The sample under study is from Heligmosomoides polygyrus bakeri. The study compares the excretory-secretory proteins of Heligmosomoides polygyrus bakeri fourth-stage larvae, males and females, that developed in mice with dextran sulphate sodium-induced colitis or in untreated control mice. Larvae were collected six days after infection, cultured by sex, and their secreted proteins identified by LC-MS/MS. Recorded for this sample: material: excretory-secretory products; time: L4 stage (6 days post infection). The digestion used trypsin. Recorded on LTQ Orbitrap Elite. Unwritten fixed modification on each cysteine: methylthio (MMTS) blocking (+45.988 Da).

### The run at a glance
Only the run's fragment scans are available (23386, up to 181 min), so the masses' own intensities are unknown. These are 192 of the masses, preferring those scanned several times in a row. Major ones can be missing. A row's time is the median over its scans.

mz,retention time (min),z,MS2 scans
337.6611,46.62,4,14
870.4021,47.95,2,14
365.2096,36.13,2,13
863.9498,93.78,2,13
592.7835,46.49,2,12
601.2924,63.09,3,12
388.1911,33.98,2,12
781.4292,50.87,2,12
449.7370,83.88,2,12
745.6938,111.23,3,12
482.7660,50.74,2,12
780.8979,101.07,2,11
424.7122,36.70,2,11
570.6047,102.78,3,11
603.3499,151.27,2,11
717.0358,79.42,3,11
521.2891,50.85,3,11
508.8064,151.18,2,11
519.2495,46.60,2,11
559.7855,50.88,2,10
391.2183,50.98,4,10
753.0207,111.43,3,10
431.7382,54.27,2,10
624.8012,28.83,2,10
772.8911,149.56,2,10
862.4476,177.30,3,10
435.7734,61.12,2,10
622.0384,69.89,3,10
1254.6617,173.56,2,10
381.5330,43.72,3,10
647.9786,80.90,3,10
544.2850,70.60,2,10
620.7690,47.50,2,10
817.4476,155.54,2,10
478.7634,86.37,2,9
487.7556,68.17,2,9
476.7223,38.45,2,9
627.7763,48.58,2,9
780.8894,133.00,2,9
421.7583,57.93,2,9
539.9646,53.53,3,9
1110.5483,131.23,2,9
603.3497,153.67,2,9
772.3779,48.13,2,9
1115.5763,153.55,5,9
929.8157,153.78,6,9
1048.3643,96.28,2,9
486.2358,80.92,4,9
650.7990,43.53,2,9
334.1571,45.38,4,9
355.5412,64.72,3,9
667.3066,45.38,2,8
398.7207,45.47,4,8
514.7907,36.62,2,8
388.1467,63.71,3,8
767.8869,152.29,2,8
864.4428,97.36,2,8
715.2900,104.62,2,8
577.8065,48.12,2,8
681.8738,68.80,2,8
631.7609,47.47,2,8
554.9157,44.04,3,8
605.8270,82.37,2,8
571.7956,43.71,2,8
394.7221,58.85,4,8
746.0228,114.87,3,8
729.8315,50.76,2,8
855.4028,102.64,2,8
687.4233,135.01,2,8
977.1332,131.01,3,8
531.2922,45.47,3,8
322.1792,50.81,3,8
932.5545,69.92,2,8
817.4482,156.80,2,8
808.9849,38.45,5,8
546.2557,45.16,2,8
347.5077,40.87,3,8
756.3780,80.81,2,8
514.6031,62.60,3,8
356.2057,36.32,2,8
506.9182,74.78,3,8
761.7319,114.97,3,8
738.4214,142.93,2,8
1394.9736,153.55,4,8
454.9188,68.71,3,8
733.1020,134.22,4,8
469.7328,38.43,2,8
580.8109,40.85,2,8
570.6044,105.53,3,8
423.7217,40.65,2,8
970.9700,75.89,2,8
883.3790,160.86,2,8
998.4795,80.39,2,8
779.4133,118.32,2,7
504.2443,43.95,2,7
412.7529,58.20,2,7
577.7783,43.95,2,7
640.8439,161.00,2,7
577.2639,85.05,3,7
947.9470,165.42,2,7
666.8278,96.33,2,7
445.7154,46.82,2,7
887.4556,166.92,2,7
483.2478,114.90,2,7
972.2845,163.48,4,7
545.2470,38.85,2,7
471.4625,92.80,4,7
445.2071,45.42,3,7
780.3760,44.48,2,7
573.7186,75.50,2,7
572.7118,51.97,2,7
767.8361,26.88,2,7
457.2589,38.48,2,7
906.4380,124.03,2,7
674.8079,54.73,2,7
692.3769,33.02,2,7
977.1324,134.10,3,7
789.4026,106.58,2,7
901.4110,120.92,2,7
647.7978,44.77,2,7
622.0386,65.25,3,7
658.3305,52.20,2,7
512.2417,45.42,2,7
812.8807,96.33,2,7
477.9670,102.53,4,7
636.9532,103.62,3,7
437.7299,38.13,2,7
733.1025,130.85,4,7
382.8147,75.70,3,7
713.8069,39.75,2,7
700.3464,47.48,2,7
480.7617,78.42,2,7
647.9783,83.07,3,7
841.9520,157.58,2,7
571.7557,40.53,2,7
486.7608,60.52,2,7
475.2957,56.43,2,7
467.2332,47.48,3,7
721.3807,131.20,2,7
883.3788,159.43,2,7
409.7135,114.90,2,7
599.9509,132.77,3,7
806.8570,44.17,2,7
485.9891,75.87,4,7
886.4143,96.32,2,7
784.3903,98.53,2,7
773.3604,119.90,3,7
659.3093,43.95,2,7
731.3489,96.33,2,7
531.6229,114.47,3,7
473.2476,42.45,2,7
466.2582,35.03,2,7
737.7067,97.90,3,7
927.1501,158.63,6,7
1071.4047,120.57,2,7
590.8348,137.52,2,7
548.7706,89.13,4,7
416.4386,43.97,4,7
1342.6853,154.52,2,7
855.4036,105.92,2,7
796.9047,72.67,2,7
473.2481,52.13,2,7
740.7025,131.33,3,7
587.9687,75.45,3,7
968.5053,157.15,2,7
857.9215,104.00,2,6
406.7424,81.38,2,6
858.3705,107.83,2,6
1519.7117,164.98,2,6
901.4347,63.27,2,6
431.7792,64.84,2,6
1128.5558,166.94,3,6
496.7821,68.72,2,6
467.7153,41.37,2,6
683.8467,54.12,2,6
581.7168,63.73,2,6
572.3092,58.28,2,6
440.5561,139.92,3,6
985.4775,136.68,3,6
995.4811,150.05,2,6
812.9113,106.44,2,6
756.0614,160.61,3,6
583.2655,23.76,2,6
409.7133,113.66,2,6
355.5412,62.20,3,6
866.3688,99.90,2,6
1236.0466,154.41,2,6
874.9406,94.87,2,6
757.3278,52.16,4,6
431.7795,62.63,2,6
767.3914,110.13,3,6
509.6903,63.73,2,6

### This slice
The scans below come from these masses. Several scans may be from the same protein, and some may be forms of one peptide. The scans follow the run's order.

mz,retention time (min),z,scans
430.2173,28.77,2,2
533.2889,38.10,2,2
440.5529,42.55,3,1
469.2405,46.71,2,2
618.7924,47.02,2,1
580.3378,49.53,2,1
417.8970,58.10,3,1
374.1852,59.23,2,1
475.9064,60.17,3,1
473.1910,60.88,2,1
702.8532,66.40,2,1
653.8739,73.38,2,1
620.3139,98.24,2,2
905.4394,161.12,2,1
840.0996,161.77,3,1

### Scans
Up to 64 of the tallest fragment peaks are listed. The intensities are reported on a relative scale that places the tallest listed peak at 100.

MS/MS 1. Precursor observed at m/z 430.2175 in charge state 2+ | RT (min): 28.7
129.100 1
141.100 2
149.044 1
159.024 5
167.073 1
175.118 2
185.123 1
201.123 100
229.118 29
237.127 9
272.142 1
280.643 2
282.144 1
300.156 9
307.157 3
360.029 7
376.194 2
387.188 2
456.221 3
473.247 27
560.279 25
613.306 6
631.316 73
Matched peaks:
175.118	y1
201.123	a2
229.118	b2
280.643	y4 2+
282.144	b3-H2O
300.156	b3
307.157	y5-H2O 2+
560.279	y4
613.306	y5-H2O
631.316	y5
Best hit: VEAQEQR (0.35); alternatively other (0.65)

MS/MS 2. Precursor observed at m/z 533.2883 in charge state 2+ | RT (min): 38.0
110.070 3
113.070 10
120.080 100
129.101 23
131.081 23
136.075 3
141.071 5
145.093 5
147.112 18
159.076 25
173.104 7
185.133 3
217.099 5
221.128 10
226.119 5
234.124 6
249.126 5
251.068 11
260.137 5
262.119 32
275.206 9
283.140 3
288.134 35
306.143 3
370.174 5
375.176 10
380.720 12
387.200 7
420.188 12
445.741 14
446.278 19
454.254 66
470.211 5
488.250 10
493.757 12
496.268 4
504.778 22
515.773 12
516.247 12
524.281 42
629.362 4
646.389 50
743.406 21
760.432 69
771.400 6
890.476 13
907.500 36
Matched peaks:
120.080	Imm-F
129.101	y1-H2O
131.081	a2
147.112	y1
159.076	b2
221.128	internal-TF-CO
234.124	internal-FN-CO
249.126	internal-TF
262.119	internal-FN
275.206	y2
288.134	b3-H2O
306.143	b3
380.720	y7 2+
387.200	internal-SGNK
420.188	b4
445.741	y8-NH3 2+
454.254	y8 2+
496.268	y9-NH3 2+
504.778	y9 2+
516.247	b5-NH3
524.281	precursor-H2O 2+
629.362	y6-NH3
646.389	y6
743.406	y7-NH3
760.432	y7
890.476	y8-NH3
907.500	y8
Best hit: GTFNLSGNKK (0.99)

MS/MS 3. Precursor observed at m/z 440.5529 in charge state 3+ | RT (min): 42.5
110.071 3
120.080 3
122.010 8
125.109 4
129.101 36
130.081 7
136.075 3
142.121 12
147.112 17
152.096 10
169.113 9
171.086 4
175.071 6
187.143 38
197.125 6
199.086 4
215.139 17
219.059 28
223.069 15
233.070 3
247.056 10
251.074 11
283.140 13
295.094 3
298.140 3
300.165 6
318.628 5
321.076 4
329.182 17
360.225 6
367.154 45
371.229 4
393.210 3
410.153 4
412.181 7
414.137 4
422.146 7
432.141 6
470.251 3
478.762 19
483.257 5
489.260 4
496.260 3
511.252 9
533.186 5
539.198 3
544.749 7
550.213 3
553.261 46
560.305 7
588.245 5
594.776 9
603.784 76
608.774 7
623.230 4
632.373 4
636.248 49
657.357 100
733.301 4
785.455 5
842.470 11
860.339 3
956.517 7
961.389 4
Matched peaks:
129.101	y1-H2O
147.112	y1
187.143	a2
215.139	b2
298.140	internal-PAE
300.165	internal-NGK
329.182	y6 2+
360.225	y3
412.181	internal-PAEN
470.251	y9-NH3 2+
478.762	y9 2+
511.252	internal-PAENV
544.749	y10-NH3 2+
553.261	y10 2+
560.305	y5
594.776	y11-H2O 2+
603.784	y11 2+
657.357	y6
785.455	y7
842.470	y8
956.517	y9
Best hit: LTCNGKPAENVK (0.99)

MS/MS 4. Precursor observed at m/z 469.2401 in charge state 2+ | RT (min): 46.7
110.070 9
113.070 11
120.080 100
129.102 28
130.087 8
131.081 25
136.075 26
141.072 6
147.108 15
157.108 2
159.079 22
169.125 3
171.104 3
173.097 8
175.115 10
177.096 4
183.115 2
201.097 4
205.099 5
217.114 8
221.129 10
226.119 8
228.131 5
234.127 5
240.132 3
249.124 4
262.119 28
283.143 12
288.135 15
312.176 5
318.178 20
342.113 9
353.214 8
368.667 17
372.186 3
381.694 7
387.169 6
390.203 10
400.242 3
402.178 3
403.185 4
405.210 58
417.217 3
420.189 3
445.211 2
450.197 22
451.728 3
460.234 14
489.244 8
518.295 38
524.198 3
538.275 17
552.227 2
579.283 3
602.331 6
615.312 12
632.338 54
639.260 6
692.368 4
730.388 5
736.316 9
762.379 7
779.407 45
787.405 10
Against scan 2, the neutral mass is about 128.10 Da lighter. The peaks in common include scan 2's b2 and b4. Shifted by that mass, divided by the ion's charge: that scan's y6 to 518.295 (y5 here), y7 to 632.338 (y6 here), y8 to 779.407 (y7 here), y8 2+ to 390.203 (y7 2+ here).
Matched peaks:
120.080	Imm-F
129.102	y1-H2O
130.087	y1-NH3
131.081	a2
159.079	b2
221.129	internal-TF-CO
234.127	internal-FN-CO
249.124	internal-TF
262.119	internal-FN
288.135	b3-H2O
318.178	y3
372.186	internal-NLSG
381.694	y7-NH3 2+
390.203	y7 2+
402.178	b4-H2O
405.210	y4
420.189	b4
460.234	precursor-H2O 2+
518.295	y5
615.312	y6-NH3
632.338	y6
762.379	y7-NH3
779.407	y7
Best hit: GTFNLSGNK (0.99)

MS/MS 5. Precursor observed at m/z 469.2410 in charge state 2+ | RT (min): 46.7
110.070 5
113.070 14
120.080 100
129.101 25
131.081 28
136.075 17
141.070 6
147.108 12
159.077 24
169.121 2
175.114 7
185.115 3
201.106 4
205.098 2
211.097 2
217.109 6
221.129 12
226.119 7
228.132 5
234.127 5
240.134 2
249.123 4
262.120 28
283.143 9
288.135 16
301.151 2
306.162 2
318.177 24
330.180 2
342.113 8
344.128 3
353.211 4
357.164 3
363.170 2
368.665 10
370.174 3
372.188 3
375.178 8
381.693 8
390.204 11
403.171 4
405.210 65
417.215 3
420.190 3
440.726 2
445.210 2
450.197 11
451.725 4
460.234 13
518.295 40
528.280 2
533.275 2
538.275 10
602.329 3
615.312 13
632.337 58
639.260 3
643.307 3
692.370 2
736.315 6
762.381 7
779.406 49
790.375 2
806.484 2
The same precursor as scan 4 and at about the same time. The peaks in common include that scan's b2, b4, y3, y4, y5, y6, y7 and y7 2+.
Matched peaks:
120.080	Imm-F
129.101	y1-H2O
131.081	a2
159.077	b2
221.129	internal-TF-CO
249.123	internal-TF
262.120	internal-FN
288.135	b3-H2O
301.151	y3-NH3
318.177	y3
363.170	internal-TFN
372.188	internal-NLSG
381.693	y7-NH3 2+
390.204	y7 2+
405.210	y4
420.190	b4
440.726	y8 2+
460.234	precursor-H2O 2+
518.295	y5
533.275	b5
615.312	y6-NH3
632.337	y6
762.381	y7-NH3
779.406	y7
Best hit: GTFNLSGNK (0.99)

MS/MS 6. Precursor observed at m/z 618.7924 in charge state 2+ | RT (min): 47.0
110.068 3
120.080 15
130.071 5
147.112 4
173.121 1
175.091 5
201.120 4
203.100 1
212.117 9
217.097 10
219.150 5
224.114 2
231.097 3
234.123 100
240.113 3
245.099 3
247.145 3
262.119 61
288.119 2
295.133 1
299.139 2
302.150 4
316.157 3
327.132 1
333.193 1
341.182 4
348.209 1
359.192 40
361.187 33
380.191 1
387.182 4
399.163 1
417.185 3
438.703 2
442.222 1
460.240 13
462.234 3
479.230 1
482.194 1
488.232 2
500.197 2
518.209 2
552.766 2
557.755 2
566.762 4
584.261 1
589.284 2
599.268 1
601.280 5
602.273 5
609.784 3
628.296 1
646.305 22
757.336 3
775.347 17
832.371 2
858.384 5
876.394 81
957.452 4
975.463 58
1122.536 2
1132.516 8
Matched peaks:
120.080	Imm-F
147.112	y1
219.150	internal-FV-CO
231.097	internal-TE
234.123	a2
247.145	internal-FV
262.119	b2
288.119	internal-TEG
333.193	a3
341.182	y3-H2O
359.192	y3
361.187	b3
438.703	y8 2+
460.240	y4
462.234	b4
479.230	y9-H2O 2+
488.232	y9 2+
552.766	y10-H2O 2+
589.284	y5
609.784	precursor-H2O 2+
628.296	y6-H2O
646.305	y6
757.336	y7-H2O
775.347	y7
858.384	y8-H2O
876.394	y8
957.452	y9-H2O
975.463	y9
1122.536	y10
Best hit: NFVTEGETPDK (0.99)

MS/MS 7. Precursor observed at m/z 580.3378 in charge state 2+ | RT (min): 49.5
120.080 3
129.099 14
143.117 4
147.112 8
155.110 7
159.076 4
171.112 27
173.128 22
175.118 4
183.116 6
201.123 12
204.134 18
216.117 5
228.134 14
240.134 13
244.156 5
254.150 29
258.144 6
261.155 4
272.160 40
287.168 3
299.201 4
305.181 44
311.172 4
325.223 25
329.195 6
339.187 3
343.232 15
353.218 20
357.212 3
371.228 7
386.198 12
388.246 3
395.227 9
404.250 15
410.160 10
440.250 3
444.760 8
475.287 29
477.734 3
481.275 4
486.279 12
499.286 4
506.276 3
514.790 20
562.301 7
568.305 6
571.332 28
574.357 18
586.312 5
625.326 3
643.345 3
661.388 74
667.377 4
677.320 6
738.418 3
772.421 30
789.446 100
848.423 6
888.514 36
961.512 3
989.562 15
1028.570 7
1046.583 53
Matched peaks:
143.117	a2
147.112	y1
159.076	internal-GT
171.112	b2
173.128	internal-TV-CO
201.123	internal-TV
204.134	y2
228.134	internal-VQ
240.134	internal-GTV-H2O
254.150	b3-H2O
258.144	internal-GTV
272.160	b3
287.168	y3-H2O
305.181	y3
343.232	a4
353.218	b4-H2O
357.212	internal-SVAV
371.228	b4
395.227	y8 2+
404.250	y4
444.760	y9 2+
475.287	y5
481.275	b5-H2O
486.279	y10-H2O 2+
499.286	b5
514.790	y11-H2O 2+
568.305	b6-H2O
571.332	precursor-H2O 2+
574.357	y6
661.388	y7
667.377	b7-H2O
738.418	b8-H2O
772.421	y8-NH3
789.446	y8
888.514	y9
989.562	y10
1028.570	y11-H2O
1046.583	y11
Best hit: IGTVQSVAVTGK (0.99)

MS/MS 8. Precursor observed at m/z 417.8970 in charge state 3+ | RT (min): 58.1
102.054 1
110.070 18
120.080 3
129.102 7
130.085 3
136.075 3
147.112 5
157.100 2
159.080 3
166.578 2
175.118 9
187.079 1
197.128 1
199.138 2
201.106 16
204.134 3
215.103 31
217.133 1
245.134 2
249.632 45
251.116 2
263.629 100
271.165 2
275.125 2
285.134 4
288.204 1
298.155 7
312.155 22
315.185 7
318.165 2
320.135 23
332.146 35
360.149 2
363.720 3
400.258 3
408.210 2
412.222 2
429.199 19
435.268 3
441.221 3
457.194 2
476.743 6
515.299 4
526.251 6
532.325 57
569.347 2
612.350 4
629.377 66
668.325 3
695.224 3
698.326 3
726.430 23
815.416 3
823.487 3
Matched peaks:
110.070	Imm-H
120.080	Imm-F
166.578	b3 2+
175.118	y1
215.103	b4 2+
263.629	b5 2+
275.125	b2
288.204	y2
312.155	b6 2+
332.146	b3
363.720	y6 2+
412.222	precursor-NH3 3+
429.199	b4
435.268	y3
515.299	y4-NH3
526.251	b5
532.325	y4
612.350	y5-NH3
629.377	y5
726.430	y6
823.487	y7
Best hit: HHGPPPPPFLR (0.99)

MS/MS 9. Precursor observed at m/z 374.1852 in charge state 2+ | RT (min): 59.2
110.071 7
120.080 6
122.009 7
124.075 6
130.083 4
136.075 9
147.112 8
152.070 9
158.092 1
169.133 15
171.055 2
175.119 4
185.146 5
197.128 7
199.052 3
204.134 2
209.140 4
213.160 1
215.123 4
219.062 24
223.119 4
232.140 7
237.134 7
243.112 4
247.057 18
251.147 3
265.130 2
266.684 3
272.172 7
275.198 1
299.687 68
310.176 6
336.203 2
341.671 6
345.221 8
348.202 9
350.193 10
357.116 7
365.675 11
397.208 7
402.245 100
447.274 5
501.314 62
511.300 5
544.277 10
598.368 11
Matched peaks:
122.009	a1
158.092	y1-NH3
169.133	internal-PV-CO
175.119	y1
197.128	internal-PV
219.062	a2
232.140	y2
247.057	b2
299.687	y6 2+
345.221	y3
365.675	precursor-NH3 2+
402.245	y4
501.314	y5
598.368	y6
Best hit: CPVGLGR (0.99)

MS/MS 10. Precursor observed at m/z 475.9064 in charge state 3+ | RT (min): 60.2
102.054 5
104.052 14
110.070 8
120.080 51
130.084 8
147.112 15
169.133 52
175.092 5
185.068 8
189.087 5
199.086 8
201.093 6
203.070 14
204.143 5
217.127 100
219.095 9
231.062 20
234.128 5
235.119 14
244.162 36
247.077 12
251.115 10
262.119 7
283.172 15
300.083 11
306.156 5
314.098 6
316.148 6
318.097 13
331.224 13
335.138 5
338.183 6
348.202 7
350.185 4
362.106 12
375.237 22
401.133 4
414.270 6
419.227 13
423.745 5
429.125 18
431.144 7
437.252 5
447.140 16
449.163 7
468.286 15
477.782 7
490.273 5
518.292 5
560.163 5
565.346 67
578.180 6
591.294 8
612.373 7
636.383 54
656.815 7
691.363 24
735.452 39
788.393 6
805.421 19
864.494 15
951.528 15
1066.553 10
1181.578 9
Matched peaks:
102.054	Imm-E
104.052	Imm-M
110.070	Imm-H
130.084	y1-NH3
147.112	y1
306.156	internal-APH
316.148	internal-SEV
348.202	internal-PHL
423.745	y8-H2O 2+
565.346	y5
591.294	y11 2+
636.383	y6
656.815	y12 2+
735.452	y7
864.494	y8
951.528	y9
1066.553	y10
1181.578	y11
Best hit: IMDDSEVAPHLAK (0.99)

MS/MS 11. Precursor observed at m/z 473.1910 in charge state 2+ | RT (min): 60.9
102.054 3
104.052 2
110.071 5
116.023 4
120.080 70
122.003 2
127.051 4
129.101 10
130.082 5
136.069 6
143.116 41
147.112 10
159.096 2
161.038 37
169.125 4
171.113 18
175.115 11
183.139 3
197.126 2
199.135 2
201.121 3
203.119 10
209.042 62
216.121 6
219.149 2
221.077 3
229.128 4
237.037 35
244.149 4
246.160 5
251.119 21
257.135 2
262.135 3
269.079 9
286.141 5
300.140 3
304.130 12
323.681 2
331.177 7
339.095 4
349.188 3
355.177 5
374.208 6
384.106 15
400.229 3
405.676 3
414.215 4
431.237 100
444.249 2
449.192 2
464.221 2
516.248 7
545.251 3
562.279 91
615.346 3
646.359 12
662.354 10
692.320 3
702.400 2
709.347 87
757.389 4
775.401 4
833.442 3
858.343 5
Matched peaks:
104.052	Imm-M
120.080	Imm-F
209.042	a2
216.121	y4 2+
229.128	y2-NH3
237.037	b2
355.177	y6 2+
384.106	b3
414.215	y4-NH3
431.237	y4
545.251	y5-NH3
562.279	y5
692.320	y6-NH3
709.347	y6
858.343	y7
Best hit: SCFMGQAR (0.99)

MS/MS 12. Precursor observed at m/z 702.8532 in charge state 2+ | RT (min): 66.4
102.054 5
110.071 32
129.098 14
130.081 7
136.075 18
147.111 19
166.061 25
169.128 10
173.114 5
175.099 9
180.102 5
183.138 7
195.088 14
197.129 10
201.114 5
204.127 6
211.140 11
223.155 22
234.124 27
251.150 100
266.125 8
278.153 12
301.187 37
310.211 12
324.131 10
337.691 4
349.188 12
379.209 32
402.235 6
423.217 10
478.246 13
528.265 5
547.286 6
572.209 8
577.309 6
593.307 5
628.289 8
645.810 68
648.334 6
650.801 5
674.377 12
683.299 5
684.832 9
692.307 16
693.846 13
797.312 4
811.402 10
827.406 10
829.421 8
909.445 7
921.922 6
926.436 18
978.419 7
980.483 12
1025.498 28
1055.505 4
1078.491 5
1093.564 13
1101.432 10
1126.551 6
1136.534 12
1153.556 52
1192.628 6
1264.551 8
Matched peaks:
102.054	Imm-E
110.071	Imm-H
136.075	Imm-Y
147.111	y1
223.155	a2
251.150	b2
266.125	internal-HQ
278.153	y2
349.188	y3
379.209	b3
528.265	b9 2+
577.309	y5
593.307	b5
645.810	y11 2+
648.334	y6
693.846	precursor-NH3 2+
811.402	y7
827.406	b7
909.445	b8-NH3
926.436	y8
1025.498	y9
1055.505	b9
1126.551	b10
1136.534	y10-NH3
1153.556	y10
Best hit: LHQVDYAVEAMK at M+1 (0.99)

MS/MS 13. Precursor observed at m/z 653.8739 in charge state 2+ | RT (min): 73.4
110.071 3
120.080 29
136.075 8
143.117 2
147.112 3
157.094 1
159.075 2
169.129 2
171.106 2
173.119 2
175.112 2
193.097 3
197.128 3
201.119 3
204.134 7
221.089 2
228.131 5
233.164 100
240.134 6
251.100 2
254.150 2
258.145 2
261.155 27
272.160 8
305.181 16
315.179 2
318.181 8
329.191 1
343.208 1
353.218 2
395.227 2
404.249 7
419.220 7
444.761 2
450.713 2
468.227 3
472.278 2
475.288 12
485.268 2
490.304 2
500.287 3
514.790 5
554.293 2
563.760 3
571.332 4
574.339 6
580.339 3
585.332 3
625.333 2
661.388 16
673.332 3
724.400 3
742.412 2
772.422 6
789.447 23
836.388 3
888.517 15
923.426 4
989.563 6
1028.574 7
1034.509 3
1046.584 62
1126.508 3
Relative to scan 7, the neutral mass is about 147.07 Da heavier. The peaks in common include scan 7's y5, y7, y8, y8 2+, y9, y9 2+, y10 and y11. Moved by the same mass: that scan's b2 to 318.181 (b3 here).
Matched peaks:
120.080	Imm-F
147.112	y1
159.075	internal-GT
204.134	y2
233.164	a2
240.134	internal-GTV-H2O
254.150	internal-IGT-H2O
258.145	internal-GTV
272.160	internal-IGT
305.181	y3
318.181	b3
395.227	y8 2+
404.249	y4
444.761	y9 2+
475.288	y5
500.287	b5-H2O
514.790	y11-H2O 2+
571.332	y12-H2O 2+
580.339	y12 2+
661.388	y7
772.422	y8-NH3
789.447	y8
888.517	y9
989.563	y10
1028.574	y11-H2O
1046.584	y11
Best hit: FIGTVQSVAVTGK (0.99)

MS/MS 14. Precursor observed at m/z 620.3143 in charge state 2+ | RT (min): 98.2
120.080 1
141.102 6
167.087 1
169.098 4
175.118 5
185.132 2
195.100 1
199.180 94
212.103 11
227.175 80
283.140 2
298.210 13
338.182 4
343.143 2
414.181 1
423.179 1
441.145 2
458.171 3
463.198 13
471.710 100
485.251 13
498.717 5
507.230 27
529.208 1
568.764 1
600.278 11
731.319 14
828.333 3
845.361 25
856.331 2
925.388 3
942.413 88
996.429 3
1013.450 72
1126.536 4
Matched peaks: none made
Best hit: unknown

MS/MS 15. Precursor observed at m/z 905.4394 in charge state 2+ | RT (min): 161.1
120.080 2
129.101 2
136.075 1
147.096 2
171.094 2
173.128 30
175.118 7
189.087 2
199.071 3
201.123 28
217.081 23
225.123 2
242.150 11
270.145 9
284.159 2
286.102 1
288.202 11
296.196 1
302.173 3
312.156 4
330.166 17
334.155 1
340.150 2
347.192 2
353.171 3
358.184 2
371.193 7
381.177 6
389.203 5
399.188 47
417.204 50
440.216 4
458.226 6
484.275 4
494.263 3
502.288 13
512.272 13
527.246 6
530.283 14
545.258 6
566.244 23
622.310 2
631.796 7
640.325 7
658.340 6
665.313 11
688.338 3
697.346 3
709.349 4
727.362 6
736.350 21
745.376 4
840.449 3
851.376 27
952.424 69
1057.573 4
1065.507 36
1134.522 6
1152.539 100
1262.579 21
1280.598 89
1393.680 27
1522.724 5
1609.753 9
Matched peaks:
173.128	a2
175.118	y1
189.087	internal-SE-CO
199.071	internal-SE-H2O
201.123	b2
217.081	internal-SE
242.150	internal-IQ
270.145	b3-H2O
284.159	internal-SLT-H2O
288.202	y2
302.173	internal-SLT
312.156	internal-ISE-H2O
330.166	internal-ISE
371.193	internal-EIQ
399.188	b4-H2O
458.226	internal-SEIQ
502.288	a5
512.272	b5-H2O
530.283	b5
566.244	y4
631.796	y11-H2O 2+
640.325	b6-H2O
658.340	b6
665.313	y5
688.338	y12-H2O 2+
697.346	y12 2+
727.362	b7-H2O
736.350	y6
745.376	b7
840.449	b8-H2O
851.376	y7
952.424	y8
1065.507	y9
1134.522	y10-H2O
1152.539	y10
1262.579	y11-H2O
1280.598	y11
1393.680	y12
1522.724	y13
1609.753	y14
Best hit: SISEIQSLTDAVCELR (0.99)

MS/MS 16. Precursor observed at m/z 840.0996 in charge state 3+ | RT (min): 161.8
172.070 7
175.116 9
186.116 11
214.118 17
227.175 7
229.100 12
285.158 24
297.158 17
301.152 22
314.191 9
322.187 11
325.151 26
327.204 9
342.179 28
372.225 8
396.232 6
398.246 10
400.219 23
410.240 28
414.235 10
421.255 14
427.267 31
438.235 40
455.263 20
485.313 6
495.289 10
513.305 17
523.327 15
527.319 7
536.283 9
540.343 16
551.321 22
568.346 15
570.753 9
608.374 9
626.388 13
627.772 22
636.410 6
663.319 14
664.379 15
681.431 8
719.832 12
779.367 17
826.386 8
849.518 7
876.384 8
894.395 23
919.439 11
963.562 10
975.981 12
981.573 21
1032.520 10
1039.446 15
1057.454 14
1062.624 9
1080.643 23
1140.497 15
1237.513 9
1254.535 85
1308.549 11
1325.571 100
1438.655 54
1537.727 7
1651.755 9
Matched peaks:
172.070	internal-GN
175.116	y1
214.118	internal-VN
227.175	internal-LL
285.158	b3
301.152	internal-SVN
322.187	y2
325.151	b4-NH3
327.204	internal-NVL
342.179	b4
400.219	internal-SVNV
414.235	internal-LSVN
421.255	y3
427.267	a5
438.235	b5-NH3
455.263	b5
536.283	y4
551.321	b6-NH3
568.346	b6
570.753	y9 2+
627.772	y10 2+
681.431	b7
719.832	y12 2+
779.367	y6
826.386	y14 2+
849.518	b9-H2O
876.384	y7-H2O
894.395	y7
919.439	y16 2+
963.562	b10-H2O
975.981	y17 2+
981.573	b10
1032.520	y18 2+
1039.446	y8-H2O
1057.454	y8
1062.624	b11-H2O
1080.643	b11
1140.497	y9
1237.513	y10-NH3
1254.535	y10
1308.549	y11-NH3
1325.571	y11
1438.655	y12
1537.727	y13
1651.755	y14
Best hit: LGNGLLLSVNVLANT[Dehydrated]YDNEDVFR (0.85); alternatively other (0.15)

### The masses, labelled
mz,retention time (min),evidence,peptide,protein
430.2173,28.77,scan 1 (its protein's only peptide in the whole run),VEAQEQR (only a guess),"DDE Tnp4 domain-containing protein (A0A183FBI7), if the peptide is right (rests on one peptide)"
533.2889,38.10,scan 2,GTFNLSGNKK,Transthyretin-like family protein (A0A183FWM6)
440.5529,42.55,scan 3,LTCNGKPAENVK,Transthyretin-like family protein (A0A183FWM6)
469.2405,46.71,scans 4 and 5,GTFNLSGNK,Transthyretin-like family protein (A0A183FWM6)
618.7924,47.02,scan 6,NFVTEGETPDK,Transthyretin-like family protein (A0A183FWM6)
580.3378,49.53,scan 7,IGTVQSVAVTGK,Transthyretin-like family protein (A0A183FWM6)
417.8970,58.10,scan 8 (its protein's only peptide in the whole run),HHGPPPPPFLR,DUF148 domain-containing protein (A0A183G1Q6) (rests on one peptide)
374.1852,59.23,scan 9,CPVGLGR,HTH_48 domain-containing protein (A0A3P8F4J5)
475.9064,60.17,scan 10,IMDDSEVAPHLAK,Proteasome endopeptidase complex (A0A8L8K015)
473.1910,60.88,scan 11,SCFMGQAR,HTH_48 domain-containing protein (A0A3P8F4J5)
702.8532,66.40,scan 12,LHQVDYAVEAMK at M+1,Proteasome endopeptidase complex (A0A8L8K015)
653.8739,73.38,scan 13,FIGTVQSVAVTGK,Transthyretin-like family protein (A0A183FWM6)
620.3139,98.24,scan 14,not assigned,-
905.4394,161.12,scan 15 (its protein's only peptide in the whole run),SISEIQSLTDAVCELR,Vinculin (A0A3P8BAW0) (rests on one peptide)
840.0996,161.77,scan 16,LGNGLLLSVNVLANT[Dehydrated]YDNEDVFR,a variant or close relative of GLOBIN domain-containing protein (A0A183FNA3)

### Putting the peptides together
- Scans 2, 3, 4, 5, 6, 7 and 13: 6 peptides of Transthyretin-like family protein (HPBE_LOCUS12857, A0A183FWM6). These scans cover residues 18-42, 65-74 and 106-116 of its 138 residues.
- Scans 9 and 11: 2 peptides of HTH_48 domain-containing protein (HPBE_LOCUS20256, A0A3P8F4J5). These scans cover residues 102-108 and 148-155 of its 159 residues.
- Scans 10 and 12: 2 peptides of Proteasome endopeptidase complex (A0A8L8K015). These scans cover residues 9-20 and 213-225 of its 240 residues.